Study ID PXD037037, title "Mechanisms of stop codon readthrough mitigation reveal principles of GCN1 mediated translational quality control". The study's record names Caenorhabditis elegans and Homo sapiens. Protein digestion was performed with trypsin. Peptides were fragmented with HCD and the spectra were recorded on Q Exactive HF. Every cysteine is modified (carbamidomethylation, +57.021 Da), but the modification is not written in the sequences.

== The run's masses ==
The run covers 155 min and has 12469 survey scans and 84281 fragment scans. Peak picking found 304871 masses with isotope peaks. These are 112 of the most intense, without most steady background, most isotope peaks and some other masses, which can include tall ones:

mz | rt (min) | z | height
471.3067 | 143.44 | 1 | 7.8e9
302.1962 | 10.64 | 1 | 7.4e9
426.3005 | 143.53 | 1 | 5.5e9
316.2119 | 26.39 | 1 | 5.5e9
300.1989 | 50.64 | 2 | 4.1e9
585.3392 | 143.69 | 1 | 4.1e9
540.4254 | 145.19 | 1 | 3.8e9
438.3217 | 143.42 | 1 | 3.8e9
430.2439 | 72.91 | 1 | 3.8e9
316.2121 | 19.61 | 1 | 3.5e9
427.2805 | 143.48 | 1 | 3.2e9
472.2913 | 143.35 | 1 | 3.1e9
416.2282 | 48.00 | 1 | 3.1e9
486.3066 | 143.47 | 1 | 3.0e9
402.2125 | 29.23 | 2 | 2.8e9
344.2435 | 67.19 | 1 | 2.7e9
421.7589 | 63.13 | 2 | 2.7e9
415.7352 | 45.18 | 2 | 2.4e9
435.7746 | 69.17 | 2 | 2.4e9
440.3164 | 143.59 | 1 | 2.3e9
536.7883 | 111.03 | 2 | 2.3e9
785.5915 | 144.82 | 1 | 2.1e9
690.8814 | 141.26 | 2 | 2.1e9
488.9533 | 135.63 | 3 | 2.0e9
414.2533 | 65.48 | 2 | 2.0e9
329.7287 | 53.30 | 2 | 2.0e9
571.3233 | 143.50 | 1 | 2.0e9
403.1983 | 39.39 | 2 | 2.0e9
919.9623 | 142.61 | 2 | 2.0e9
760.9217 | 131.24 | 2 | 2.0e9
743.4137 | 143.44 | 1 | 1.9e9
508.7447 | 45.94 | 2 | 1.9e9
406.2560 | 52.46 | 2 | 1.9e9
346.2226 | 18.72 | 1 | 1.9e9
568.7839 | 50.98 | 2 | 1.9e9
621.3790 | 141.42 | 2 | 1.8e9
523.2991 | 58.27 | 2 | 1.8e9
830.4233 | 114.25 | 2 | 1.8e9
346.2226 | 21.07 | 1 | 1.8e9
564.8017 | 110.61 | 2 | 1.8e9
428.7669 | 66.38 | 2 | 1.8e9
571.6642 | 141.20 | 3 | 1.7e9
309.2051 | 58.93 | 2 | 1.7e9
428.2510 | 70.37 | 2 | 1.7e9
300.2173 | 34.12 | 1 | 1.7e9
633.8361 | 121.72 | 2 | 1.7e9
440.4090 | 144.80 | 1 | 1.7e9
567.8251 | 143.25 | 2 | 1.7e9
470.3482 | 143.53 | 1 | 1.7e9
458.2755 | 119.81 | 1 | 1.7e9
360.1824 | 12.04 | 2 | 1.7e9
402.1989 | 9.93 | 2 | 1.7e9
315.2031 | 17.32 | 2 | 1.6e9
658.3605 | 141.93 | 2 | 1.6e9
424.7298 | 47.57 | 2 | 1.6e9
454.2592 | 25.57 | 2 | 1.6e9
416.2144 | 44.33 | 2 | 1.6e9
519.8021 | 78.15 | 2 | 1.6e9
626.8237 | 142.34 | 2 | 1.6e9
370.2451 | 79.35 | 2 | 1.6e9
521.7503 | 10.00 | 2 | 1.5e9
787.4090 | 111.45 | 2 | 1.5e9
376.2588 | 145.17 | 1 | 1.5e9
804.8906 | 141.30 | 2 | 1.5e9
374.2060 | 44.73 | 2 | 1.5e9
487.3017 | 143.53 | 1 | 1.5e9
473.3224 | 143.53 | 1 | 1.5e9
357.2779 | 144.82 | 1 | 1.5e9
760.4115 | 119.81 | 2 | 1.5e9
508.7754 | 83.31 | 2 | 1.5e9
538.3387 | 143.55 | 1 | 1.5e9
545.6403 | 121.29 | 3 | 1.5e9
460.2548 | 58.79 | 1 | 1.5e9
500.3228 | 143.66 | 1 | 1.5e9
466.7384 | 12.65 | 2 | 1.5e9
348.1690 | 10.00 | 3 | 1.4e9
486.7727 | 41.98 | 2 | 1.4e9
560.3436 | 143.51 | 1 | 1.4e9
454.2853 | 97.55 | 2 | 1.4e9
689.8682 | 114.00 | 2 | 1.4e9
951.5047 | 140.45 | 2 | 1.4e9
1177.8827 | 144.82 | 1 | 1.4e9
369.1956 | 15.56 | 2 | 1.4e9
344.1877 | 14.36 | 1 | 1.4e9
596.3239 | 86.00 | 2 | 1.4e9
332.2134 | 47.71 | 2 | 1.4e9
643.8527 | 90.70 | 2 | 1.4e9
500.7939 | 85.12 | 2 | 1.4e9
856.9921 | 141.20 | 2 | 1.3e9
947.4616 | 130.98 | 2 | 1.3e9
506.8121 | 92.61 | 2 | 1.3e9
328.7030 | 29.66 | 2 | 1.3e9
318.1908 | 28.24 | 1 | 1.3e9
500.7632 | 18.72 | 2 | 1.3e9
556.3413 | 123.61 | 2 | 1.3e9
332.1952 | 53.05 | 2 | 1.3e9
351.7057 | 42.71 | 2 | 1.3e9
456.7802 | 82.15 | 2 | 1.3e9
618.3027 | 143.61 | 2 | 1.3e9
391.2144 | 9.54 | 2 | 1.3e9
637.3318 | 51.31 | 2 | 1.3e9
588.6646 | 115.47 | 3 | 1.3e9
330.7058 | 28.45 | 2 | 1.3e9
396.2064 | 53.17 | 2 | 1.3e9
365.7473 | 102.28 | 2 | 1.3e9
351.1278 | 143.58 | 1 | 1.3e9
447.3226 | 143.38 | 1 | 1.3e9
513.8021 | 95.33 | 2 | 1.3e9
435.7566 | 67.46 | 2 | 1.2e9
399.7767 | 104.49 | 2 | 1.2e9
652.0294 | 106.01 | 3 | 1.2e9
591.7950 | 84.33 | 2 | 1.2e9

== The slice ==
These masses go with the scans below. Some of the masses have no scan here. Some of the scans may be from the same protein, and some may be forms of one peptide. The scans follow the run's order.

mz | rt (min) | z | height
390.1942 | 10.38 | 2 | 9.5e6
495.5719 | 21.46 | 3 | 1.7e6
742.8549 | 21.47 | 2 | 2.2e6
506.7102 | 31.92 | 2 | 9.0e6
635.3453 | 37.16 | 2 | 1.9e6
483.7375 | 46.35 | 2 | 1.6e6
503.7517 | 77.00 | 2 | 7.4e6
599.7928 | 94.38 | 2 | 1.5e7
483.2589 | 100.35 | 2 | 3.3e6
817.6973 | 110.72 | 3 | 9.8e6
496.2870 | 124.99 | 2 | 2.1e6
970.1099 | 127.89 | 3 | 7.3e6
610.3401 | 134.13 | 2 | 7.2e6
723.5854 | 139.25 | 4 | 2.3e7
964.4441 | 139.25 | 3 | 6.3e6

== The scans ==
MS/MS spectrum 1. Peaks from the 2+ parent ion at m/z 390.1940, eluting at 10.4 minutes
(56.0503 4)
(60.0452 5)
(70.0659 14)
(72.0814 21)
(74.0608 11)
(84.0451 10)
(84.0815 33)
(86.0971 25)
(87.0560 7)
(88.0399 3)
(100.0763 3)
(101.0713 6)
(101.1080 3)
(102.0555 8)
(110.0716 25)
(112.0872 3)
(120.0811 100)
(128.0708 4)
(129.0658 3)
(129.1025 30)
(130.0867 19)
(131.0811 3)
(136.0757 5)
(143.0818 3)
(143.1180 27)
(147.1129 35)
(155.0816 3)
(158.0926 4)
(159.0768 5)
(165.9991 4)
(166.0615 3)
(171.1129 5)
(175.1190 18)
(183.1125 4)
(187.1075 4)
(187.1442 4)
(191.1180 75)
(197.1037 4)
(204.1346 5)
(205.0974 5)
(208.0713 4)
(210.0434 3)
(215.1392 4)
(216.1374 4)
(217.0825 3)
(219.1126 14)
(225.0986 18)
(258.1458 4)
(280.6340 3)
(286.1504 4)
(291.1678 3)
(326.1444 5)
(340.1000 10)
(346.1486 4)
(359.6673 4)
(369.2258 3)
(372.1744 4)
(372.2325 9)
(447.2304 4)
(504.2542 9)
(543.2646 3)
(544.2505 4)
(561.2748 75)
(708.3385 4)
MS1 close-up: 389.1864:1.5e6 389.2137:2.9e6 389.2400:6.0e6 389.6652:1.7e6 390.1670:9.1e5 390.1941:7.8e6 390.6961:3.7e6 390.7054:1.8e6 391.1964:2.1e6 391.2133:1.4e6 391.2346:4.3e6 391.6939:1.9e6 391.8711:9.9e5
Top hit: AFGGSGQR
Chance of being right: 99%
Matched peaks: 60.05 is immonium S, 84.05 is immonium Q-NH3, 101.07 is immonium Q, 112.09 is immonium R-NH3, 120.08 is immonium F, 158.09 is y1-NH3, 175.12 is y1, 191.12 is a2, 205.10 is int. FG, 219.11 is b2, 286.15 is y2-NH3, 447.23 is y4, 504.25 is y5, 543.26 is y6-H2O, 544.25 is y6-NH3, 561.27 is y6, 708.34 is y7

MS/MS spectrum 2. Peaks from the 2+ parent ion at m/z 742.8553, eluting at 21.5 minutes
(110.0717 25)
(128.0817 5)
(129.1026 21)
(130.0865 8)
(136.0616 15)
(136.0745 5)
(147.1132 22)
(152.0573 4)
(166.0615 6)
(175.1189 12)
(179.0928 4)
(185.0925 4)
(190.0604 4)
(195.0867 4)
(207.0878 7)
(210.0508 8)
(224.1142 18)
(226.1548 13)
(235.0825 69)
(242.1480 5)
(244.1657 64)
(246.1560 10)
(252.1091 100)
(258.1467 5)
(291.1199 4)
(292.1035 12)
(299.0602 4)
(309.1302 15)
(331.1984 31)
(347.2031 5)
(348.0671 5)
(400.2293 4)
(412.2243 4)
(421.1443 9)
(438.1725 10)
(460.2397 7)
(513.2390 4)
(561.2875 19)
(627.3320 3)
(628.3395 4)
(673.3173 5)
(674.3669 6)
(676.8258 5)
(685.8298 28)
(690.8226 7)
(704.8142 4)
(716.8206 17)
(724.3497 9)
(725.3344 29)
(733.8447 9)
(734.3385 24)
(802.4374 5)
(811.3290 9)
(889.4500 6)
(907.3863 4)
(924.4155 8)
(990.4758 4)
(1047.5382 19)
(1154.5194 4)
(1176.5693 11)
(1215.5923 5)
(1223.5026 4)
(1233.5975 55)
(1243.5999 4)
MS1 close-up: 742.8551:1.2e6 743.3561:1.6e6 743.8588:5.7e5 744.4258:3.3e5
Top hit: NHGEGTSQITESPK
Chance of being right: 99%
Matched peaks: 110.07 is immonium H, 129.10 is y1-H2O, 130.09 is y1-NH3, 147.11 is y1, 185.09 is int. SP, 195.09 is int. HG, 224.11 is a2, 226.15 is y2-H2O, 235.08 is b2-NH3, 242.15 is int. QI, 244.17 is y2, 252.11 is b2, 291.12 is b3-H2O, 292.10 is b3-NH3, 309.13 is b3, 331.20 is y3, 421.14 is b4-NH3, 438.17 is b4, 460.24 is y4, 513.24 is b10++, 561.29 is y5, 674.37 is y6, 676.83 is y13-H2O++, 685.83 is y13++, 733.84 is precursor-H2O++, 734.34 is precursor-NH3++, 802.44 is y7, 811.33 is b8, 889.45 is y8, 907.39 is b9-NH3, 924.42 is b9, 1047.54 is y10, 1154.52 is b11, 1176.57 is y11, 1215.59 is y12-H2O, 1233.60 is y12

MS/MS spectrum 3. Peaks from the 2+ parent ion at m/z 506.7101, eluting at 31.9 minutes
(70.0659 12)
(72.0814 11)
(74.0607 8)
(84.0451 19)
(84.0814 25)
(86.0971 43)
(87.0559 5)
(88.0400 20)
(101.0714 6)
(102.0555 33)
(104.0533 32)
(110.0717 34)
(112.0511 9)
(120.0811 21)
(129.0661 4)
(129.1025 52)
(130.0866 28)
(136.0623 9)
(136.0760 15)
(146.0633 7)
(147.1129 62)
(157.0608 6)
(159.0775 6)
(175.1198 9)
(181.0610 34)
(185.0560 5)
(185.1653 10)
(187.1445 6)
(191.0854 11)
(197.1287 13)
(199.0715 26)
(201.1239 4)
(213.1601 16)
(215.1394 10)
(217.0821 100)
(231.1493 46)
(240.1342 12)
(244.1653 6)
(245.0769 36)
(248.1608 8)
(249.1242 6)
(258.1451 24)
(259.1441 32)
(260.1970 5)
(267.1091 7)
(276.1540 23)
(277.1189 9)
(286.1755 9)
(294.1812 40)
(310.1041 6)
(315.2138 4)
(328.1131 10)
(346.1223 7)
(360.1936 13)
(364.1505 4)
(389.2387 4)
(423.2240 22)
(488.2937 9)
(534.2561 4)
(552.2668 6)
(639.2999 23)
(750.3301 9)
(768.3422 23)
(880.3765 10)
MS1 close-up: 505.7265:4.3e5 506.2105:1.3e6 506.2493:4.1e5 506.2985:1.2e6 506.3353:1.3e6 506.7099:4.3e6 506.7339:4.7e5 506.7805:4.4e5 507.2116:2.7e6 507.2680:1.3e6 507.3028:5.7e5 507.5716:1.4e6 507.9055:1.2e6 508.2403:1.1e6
Top hit: DEESEFEK
Chance of being right: 99%
Matched peaks: 84.05 is immonium E-H2O, 84.08 is immonium K-NH3, 88.04 is a1, 102.06 is immonium E, 120.08 is immonium F, 129.10 is y1-H2O, 130.09 is y1-NH3, 147.11 is y1, 217.08 is a2, 245.08 is b2, 258.15 is y2-H2O, 276.15 is y2, 346.12 is a3, 364.15 is int. SEF, 423.22 is y3, 534.26 is y4-H2O, 552.27 is y4, 639.30 is y5, 750.33 is y6-H2O, 768.34 is y6

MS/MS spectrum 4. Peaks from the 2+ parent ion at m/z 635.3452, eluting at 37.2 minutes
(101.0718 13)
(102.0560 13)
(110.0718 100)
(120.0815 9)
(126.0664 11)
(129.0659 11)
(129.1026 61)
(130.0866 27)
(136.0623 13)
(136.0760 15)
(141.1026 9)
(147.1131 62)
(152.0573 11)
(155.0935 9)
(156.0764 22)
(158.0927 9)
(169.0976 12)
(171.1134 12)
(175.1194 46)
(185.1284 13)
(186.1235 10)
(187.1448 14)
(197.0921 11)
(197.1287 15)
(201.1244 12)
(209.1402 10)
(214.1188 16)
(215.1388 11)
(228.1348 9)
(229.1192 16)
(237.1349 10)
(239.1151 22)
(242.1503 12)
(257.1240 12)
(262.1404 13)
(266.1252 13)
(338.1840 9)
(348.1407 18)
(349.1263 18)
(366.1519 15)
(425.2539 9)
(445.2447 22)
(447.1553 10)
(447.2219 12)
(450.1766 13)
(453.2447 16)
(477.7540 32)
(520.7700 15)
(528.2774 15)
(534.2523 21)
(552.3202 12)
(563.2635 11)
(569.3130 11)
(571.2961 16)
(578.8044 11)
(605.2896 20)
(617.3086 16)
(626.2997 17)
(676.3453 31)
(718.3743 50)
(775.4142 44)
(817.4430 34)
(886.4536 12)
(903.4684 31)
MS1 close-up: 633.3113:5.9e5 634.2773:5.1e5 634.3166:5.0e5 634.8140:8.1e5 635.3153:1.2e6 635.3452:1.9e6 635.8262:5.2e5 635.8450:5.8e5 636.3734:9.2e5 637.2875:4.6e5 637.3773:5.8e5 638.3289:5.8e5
Top hit: ITTHVLASGGADK
Chance of being right: 99%
Matched peaks: 110.07 is immonium H, 129.10 is y1-H2O, 130.09 is y1-NH3, 147.11 is y1, 187.14 is a2, 197.13 is b2-H2O, 215.14 is b2, 262.14 is y2, 338.18 is int. THV, 425.25 is a4, 447.22 is y5, 453.24 is b4, 477.75 is y10++, 528.28 is y11++, 534.25 is y6, 552.32 is b5, 578.80 is y12++, 605.29 is y7, 718.37 is y8, 817.44 is y9

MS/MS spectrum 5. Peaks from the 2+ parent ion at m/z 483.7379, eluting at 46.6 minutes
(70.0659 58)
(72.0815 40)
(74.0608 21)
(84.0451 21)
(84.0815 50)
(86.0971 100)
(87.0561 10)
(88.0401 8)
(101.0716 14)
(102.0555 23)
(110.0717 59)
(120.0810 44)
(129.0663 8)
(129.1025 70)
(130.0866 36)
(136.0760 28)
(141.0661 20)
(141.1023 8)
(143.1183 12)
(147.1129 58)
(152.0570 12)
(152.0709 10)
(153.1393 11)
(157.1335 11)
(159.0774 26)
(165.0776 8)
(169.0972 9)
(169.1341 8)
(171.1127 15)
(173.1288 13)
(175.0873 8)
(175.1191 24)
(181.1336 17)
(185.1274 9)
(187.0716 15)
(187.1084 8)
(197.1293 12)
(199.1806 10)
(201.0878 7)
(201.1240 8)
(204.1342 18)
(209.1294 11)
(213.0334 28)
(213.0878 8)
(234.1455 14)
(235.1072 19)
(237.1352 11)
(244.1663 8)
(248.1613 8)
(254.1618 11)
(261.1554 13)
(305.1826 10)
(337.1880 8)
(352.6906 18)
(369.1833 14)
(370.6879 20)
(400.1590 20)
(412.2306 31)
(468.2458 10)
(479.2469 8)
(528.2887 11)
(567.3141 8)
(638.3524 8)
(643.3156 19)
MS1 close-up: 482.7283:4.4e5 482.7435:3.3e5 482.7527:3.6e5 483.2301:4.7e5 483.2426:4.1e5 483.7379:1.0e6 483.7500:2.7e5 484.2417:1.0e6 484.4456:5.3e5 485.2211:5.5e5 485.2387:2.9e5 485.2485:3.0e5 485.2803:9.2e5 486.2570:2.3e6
Top hit: DFHVYTGK
Chance of being right: 99%
Matched peaks: 72.08 is immonium V, 74.06 is immonium T, 84.08 is immonium K-NH3, 88.04 is a1, 110.07 is immonium H, 120.08 is immonium F, 129.10 is y1-H2O, 130.09 is y1-NH3, 136.08 is immonium Y, 147.11 is y1, 187.11 is y2-NH3, 204.13 is y2, 235.11 is a2, 305.18 is y3, 352.69 is y6++, 400.16 is b3, 468.25 is y4, 567.31 is y5

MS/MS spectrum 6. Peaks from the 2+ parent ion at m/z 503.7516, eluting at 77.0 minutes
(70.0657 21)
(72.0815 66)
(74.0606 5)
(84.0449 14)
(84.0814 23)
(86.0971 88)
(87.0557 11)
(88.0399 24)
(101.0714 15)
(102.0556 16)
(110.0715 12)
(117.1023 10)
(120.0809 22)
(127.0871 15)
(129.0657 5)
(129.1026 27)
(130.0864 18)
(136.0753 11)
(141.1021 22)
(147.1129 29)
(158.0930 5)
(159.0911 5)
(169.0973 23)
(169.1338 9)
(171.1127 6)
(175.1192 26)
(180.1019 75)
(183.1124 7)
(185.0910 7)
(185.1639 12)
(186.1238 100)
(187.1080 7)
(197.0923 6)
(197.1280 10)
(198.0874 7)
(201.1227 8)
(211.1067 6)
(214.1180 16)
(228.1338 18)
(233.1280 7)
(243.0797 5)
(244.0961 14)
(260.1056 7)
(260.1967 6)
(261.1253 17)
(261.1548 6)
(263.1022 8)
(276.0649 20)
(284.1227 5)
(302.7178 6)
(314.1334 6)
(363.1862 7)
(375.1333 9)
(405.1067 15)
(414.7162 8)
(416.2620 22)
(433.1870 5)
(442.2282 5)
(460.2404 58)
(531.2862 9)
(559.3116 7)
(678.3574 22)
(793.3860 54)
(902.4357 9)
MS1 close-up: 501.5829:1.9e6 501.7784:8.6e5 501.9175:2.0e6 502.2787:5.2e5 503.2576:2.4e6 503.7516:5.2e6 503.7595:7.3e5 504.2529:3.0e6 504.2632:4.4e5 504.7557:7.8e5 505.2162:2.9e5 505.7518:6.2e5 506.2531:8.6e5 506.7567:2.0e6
Top hit: NVDFDQLR
Chance of being right: 99%
Matched peaks: 72.08 is immonium V, 84.04 is immonium Q-NH3, 86.10 is immonium L/I, 87.06 is a1, 88.04 is immonium D, 101.07 is immonium Q, 120.08 is immonium F, 158.09 is y1-NH3, 175.12 is y1, 186.12 is a2, 197.09 is b2-NH3, 214.12 is b2, 416.26 is y3, 531.29 is y4, 678.36 is y5, 793.39 is y6

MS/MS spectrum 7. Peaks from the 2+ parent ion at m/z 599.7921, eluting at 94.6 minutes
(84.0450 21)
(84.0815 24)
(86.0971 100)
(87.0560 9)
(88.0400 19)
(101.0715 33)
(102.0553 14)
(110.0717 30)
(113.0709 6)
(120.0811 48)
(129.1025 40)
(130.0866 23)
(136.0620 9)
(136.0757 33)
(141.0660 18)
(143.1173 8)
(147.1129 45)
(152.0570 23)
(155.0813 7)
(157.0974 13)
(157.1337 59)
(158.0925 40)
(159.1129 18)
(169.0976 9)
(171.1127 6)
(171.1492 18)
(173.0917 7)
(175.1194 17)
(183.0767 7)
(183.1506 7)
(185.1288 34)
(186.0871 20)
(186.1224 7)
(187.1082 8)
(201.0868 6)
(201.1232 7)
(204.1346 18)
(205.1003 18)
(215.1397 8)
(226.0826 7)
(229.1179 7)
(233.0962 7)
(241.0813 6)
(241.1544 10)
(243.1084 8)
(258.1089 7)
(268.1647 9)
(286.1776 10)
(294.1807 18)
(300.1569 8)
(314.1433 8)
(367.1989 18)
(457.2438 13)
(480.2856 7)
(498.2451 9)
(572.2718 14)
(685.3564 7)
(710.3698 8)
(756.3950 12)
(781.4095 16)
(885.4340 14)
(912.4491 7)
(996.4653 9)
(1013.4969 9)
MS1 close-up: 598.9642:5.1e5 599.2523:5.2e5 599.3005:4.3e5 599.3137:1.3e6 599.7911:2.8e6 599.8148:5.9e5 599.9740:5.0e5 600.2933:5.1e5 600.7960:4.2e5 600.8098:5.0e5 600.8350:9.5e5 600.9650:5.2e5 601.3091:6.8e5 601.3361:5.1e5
Top hit: NAQEALDYFK
Chance of being right: 99%
Matched peaks: 84.05 is immonium E-H2O, 84.08 is immonium K-NH3, 86.10 is immonium L/I, 87.06 is a1, 88.04 is immonium D, 101.07 is immonium Q, 102.06 is immonium E, 120.08 is immonium F, 129.10 is y1-H2O, 130.09 is y1-NH3, 136.08 is immonium Y, 147.11 is y1, 158.09 is a2, 186.09 is b2, 294.18 is y2, 300.16 is int. ALD, 314.14 is b3, 457.24 is y3, 498.25 is y8-H2O++, 572.27 is y4, 685.36 is y5, 756.40 is y6, 885.43 is y7, 996.47 is y8-NH3, 1013.50 is y8

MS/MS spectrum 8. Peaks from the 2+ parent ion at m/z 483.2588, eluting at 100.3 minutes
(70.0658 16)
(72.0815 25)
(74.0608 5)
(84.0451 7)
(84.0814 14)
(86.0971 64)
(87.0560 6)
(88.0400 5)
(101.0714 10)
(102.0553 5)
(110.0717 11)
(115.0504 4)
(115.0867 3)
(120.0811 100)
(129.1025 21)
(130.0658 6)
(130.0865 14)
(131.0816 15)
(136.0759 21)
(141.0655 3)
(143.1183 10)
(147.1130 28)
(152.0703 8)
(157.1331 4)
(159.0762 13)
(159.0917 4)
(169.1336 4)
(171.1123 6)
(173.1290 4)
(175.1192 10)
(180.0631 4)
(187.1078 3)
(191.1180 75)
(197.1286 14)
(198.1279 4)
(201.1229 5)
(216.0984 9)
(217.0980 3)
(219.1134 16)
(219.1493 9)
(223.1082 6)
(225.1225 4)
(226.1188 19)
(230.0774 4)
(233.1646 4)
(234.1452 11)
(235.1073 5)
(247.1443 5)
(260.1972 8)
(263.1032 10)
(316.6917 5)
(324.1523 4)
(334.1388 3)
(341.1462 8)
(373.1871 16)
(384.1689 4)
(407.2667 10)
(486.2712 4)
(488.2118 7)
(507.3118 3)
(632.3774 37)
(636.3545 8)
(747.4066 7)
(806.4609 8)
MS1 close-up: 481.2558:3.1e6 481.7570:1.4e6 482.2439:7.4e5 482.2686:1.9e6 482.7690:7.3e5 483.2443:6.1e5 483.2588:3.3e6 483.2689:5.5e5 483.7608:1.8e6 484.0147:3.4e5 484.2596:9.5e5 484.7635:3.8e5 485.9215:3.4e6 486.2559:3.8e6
Top hit: AFDPQFLK
Chance of being right: 98%
Matched peaks: 70.07 is immonium P, 84.05 is immonium Q-NH3, 84.08 is immonium K-NH3, 86.10 is immonium L/I, 88.04 is immonium D, 101.07 is immonium Q, 120.08 is immonium F, 129.10 is y1-H2O, 130.09 is y1-NH3, 147.11 is y1, 191.12 is a2, 219.11 is b2, 226.12 is int. PQ, 235.11 is int. FD-CO, 260.20 is y2, 263.10 is int. FD, 316.69 is y5++, 334.14 is b3, 341.15 is int. DPQ, 373.19 is int. PQF, 407.27 is y3, 486.27 is int. PQFL, 488.21 is int. FDPQ, 632.38 is y5, 747.41 is y6

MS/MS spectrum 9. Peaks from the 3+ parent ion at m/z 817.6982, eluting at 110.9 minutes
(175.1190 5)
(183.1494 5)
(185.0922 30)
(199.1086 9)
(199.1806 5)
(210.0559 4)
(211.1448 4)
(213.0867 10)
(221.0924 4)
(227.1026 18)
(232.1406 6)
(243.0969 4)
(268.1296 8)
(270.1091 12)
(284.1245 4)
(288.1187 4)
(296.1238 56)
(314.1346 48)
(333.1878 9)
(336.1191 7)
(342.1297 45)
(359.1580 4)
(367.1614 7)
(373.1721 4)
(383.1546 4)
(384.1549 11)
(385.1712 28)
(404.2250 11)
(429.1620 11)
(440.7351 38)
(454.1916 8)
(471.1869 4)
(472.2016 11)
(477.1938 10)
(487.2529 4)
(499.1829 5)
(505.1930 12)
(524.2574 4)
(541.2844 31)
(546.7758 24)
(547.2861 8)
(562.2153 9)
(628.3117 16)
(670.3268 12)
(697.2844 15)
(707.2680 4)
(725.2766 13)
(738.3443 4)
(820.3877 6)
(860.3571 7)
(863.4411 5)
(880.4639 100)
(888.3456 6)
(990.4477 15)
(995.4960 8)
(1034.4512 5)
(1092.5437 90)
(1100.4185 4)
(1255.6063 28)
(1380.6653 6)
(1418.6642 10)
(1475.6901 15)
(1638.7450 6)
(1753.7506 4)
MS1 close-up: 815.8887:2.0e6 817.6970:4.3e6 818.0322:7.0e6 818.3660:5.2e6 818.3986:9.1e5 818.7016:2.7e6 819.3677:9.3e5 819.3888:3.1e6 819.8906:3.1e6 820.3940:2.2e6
Top hit: no peptide assigned

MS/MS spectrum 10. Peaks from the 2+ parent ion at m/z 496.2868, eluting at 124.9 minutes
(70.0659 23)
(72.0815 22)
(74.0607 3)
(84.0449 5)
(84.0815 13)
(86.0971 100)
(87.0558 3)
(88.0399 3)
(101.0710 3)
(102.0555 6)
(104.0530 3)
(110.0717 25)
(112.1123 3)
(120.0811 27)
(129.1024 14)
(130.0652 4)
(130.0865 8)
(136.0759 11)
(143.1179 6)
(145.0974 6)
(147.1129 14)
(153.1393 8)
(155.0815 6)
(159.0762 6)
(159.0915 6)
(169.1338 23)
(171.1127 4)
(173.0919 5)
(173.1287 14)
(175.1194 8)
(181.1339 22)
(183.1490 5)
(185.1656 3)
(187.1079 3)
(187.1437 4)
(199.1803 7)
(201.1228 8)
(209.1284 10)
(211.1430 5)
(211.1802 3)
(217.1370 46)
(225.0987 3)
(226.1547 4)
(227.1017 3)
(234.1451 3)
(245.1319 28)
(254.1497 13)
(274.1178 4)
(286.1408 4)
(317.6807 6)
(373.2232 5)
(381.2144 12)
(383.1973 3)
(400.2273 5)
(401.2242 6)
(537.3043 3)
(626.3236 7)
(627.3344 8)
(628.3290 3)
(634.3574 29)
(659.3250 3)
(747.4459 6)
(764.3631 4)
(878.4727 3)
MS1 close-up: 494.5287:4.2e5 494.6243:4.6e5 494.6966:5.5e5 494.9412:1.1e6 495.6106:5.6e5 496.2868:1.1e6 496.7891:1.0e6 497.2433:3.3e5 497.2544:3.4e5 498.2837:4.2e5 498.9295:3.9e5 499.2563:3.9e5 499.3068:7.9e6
Top hit: IMIPGVFSK
Chance of being right: 99%
Matched peaks: 70.07 is immonium P, 72.08 is immonium V, 84.08 is immonium K-NH3, 86.10 is immonium L/I, 104.05 is immonium M, 120.08 is immonium F, 129.10 is y1-H2O, 130.09 is y1-NH3, 147.11 is y1, 155.08 is int. PG, 183.15 is int. IP-CO, 211.14 is int. IP, 217.14 is a2, 234.15 is y2, 245.13 is b2, 254.15 is int. PGV, 317.68 is y6++, 381.21 is y3, 537.30 is y5, 634.36 is y6, 747.45 is y7

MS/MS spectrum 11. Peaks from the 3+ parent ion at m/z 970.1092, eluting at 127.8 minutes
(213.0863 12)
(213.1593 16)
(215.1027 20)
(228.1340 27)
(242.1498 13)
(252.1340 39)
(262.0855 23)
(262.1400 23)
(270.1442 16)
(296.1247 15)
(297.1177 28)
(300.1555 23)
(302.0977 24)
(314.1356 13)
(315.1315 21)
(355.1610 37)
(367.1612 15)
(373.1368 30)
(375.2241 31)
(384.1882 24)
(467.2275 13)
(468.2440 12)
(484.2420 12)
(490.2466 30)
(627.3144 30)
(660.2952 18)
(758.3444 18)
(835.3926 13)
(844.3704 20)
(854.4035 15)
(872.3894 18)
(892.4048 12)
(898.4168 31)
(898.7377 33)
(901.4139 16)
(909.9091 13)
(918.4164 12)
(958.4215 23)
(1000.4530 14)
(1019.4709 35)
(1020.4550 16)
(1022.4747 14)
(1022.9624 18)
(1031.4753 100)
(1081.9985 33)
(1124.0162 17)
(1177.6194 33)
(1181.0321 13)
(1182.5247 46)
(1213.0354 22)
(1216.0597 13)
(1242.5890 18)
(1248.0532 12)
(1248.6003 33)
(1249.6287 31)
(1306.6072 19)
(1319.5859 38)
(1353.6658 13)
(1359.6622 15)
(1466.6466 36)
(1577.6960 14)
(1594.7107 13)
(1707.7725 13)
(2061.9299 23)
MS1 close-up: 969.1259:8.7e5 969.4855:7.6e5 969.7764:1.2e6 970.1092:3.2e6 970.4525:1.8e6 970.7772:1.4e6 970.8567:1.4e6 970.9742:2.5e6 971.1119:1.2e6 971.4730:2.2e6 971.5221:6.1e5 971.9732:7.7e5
Top hit: VDPTANM(ox)TPEQLQFHYFNMHDLDK at M+1
Chance of being right: 95%
Matched peaks: 213.09 is int. DP, 215.10 is b2, 242.15 is int. QL, 252.13 is int. PTA-H2O, 262.09 is int. NM(ox), 262.14 is y2, 270.14 is int. PTA, 296.12 is int. DPT-H2O, 314.14 is int. DPT, 355.16 is int. PEQ, 375.22 is y3, 384.19 is int. PTAN, 468.24 is int. PEQL, 484.24 is b5, 490.25 is y4, 627.31 is y5, 660.30 is y10++, 758.34 is y6, 854.40 is y13++, 872.39 is y7, 909.91 is y14-NH3++, 918.42 is y14++, 1019.47 is y8, 1022.47 is y16-H2O++, 1022.96 is y16-NH3++, 1031.48 is y16++, 1082.00 is y17++, 1182.52 is y9, 1216.06 is y20-CH4SO++, 1248.05 is y20++, 1319.59 is y10, 1466.65 is y11, 1577.70 is y12-NH3, 1594.71 is y12, 1707.77 is y13, 2061.93 is y16

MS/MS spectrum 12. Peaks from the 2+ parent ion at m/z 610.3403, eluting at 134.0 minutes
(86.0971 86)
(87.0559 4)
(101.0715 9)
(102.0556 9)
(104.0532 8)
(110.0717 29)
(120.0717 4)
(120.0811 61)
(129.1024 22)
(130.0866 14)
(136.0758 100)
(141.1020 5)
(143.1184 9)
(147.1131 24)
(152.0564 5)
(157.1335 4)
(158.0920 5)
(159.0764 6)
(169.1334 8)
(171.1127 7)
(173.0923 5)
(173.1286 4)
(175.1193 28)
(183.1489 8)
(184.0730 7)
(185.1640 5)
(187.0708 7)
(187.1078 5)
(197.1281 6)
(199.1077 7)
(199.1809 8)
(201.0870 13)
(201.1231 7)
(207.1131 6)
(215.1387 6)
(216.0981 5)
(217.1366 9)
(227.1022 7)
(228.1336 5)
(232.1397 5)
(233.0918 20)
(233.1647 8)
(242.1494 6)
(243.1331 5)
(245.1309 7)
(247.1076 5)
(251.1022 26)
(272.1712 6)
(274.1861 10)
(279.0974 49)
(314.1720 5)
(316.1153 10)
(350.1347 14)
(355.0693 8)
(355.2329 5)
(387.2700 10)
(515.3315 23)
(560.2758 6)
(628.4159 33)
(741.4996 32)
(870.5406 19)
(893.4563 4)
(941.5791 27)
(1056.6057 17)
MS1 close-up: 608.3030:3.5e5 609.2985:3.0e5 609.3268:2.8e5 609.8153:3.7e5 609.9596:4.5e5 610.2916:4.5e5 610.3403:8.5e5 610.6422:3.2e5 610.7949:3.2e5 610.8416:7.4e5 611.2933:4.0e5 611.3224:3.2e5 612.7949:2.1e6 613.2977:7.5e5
Top hit: YDAELLQLVR
Chance of being right: 99%
Matched peaks: 86.10 is immonium L/I, 101.07 is immonium Q, 102.06 is immonium E, 136.08 is immonium Y, 158.09 is y1-NH3, 159.08 is int. DA-CO, 173.09 is int. AE-CO, 175.12 is y1, 187.07 is int. DA, 201.09 is int. AE, 215.14 is int. EL-CO, 242.15 is int. LQ, 243.13 is int. EL, 251.10 is a2, 274.19 is y2, 279.10 is b2, 314.17 is int. AEL, 316.12 is int. DAE, 350.13 is b3, 355.23 is int. LLQ, 387.27 is y3, 515.33 is y4, 628.42 is y5, 741.50 is y6, 870.54 is y7, 941.58 is y8, 1056.61 is y9

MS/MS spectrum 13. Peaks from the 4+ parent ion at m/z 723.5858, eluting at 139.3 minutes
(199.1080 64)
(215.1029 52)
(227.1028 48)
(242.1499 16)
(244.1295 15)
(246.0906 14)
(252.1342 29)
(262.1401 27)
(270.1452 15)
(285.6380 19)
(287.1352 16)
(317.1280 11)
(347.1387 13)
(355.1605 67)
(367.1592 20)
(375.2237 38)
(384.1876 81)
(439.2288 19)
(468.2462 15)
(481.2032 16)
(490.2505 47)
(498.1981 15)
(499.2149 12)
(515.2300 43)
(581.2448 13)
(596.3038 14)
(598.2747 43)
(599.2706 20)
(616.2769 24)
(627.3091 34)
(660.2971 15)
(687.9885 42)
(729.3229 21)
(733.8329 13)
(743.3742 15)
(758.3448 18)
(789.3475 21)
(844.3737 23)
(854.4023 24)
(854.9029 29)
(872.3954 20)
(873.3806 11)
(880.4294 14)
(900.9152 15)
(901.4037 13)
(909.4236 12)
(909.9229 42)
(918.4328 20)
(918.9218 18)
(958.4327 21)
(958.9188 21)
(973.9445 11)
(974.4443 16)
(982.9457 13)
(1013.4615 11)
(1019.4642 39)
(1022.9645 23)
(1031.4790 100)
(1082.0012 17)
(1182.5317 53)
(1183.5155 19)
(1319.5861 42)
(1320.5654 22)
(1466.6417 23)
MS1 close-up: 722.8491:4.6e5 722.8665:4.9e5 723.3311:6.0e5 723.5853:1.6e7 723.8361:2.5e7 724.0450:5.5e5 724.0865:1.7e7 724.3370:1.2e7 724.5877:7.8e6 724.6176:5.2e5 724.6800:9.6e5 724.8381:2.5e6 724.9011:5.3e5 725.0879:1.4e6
Top hit: VDPTANMTPEQLQFHYFNMHDLDK
Chance of being right: 99%
Matched peaks: 199.11 is int. PT, 215.10 is b2, 227.10 is int. PE, 242.15 is int. QL, 244.13 is y2-H2O, 246.09 is int. NM, 252.13 is int. PTA-H2O, 262.14 is y2, 270.15 is int. PTA, 287.14 is int. TAN, 317.13 is int. ANM, 347.14 is int. NMT, 355.16 is int. PEQ, 375.22 is y3, 384.19 is int. PTAN, 468.25 is int. PEQL, 481.20 is int. HDLD, 490.25 is y4, 515.23 is int. PTANM, 596.30 is int. PEQLQ, 616.28 is int. PTANMT, 627.31 is y5, 660.30 is y10++, 687.99 is y16+++, 729.32 is b7, 733.83 is y11++, 743.37 is int. PEQLQF, 758.34 is y6, 789.35 is y12-NH3++, 854.40 is y13++, 854.90 is y13++ isotope, 872.40 is y7, 909.42 is b9-H2O, 909.92 is y14-NH3++, 918.43 is y14++, 973.94 is y15-H2O++, 974.44 is y15-NH3++, 982.95 is y15++, 1019.46 is y8, 1022.96 is y16-NH3++, 1031.48 is y16++, 1082.00 is y17++, 1182.53 is y9, 1319.59 is y10, 1466.64 is y11

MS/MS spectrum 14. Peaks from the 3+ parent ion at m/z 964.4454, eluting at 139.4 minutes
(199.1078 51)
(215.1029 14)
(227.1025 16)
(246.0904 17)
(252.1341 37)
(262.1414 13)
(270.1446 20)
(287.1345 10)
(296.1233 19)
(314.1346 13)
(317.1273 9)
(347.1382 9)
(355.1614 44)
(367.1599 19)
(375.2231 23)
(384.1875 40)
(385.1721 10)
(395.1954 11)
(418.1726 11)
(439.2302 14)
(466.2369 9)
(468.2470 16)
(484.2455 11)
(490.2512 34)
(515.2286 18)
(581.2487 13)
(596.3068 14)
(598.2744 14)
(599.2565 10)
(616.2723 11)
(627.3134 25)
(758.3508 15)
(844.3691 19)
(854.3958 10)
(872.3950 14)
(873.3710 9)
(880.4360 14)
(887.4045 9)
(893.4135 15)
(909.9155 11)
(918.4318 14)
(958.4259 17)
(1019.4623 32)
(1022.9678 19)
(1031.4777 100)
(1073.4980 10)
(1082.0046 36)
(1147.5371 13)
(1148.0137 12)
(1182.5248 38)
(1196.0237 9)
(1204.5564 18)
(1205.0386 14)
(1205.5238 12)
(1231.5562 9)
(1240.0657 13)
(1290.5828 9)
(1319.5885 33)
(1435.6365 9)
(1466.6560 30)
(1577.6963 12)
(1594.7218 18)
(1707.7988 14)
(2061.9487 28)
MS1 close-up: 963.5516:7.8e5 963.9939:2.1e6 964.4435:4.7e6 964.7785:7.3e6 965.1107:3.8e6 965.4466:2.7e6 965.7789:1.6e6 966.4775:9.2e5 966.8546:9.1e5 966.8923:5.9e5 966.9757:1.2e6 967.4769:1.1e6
The same neutral mass as scan 13, at another charge and at about the same time. Recurring here: that scan's y8, y9, y10, y11, y13++, y14++, y16++ and y17++.
Top hit: VDPTANMTPEQLQFHYFNMHDLDK
Chance of being right: 99%
Matched peaks: 199.11 is int. PT, 215.10 is b2, 227.10 is int. PE, 246.09 is int. NM, 252.13 is int. PTA-H2O, 262.14 is y2, 270.14 is int. PTA, 287.13 is int. TAN, 296.12 is int. DPT-H2O, 314.13 is int. DPT, 317.13 is int. ANM, 347.14 is int. NMT, 355.16 is int. PEQ, 375.22 is y3, 384.19 is int. PTAN, 385.17 is int. DPTA, 395.20 is b4-H2O, 466.24 is b5-H2O, 468.25 is int. PEQL, 484.25 is b5, 490.25 is y4, 515.23 is int. PTANM, 596.31 is int. PEQLQ, 627.31 is y5, 758.35 is y6, 854.40 is y13++, 872.40 is y7, 909.92 is y14-NH3++, 918.43 is y14++, 1019.46 is y8, 1022.97 is y16-NH3++, 1031.48 is y16++, 1073.50 is y17-NH3++, 1082.00 is y17++, 1147.54 is y18++, 1182.52 is y9, 1196.02 is y19-NH3++, 1204.56 is y19++, 1231.56 is y20-NH3++, 1240.07 is y20++, 1290.58 is y21++, 1319.59 is y10, 1466.66 is y11, 1577.70 is y12-NH3, 1594.72 is y12, 1707.80 is y13, 2061.95 is y16

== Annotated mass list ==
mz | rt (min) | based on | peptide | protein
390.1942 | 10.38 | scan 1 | AFGGSGQR | Thioredoxin domain-containing protein (Q9N357)
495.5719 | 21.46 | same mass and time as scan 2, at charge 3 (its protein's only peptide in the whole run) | NHGEGTSQITESPK | C46A5.6 (rests on one peptide)
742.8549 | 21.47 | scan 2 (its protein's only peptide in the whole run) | NHGEGTSQITESPK | C46A5.6 (rests on one peptide)
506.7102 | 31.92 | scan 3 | DEESEFEK | pwp-1
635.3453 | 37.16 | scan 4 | ITTHVLASGGADK | pwp-1
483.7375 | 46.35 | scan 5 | DFHVYTGK | acp-5
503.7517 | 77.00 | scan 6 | NVDFDQLR | famk-1
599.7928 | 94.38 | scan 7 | NAQEALDYFK | R144.12
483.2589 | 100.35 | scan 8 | AFDPQFLK | pmp-4
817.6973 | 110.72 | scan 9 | unassigned | -
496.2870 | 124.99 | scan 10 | IMIPGVFSK | pmp-4
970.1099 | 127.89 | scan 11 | VDPTANM(ox)TPEQLQFHYFNMHDLDK at M+1 | EF-hand domain-containing protein (Q20796)
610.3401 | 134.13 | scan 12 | YDAELLQLVR | acp-5
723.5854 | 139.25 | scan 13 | VDPTANMTPEQLQFHYFNMHDLDK | EF-hand domain-containing protein (Q20796)
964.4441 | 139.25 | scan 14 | VDPTANMTPEQLQFHYFNMHDLDK | EF-hand domain-containing protein (Q20796)

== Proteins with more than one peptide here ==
- Scans 3 and 4: 2 peptides of WD_REPEATS_REGION domain-containing protein (pwp-1, Q9NAQ2). These scans cover residues 74-81 and 257-269 of its 467 residues.
- Scans 5 and 12: 2 peptides of ACid Phosphatase family (acp-5, Q19390). These scans cover residues 88-95 and 170-179 of its 416 residues.
- Scans 8 and 10: 2 peptides of ABC transporter domain-containing protein (pmp-4, O45730). These scans cover residues 68-75 and 83-91 of its 734 residues.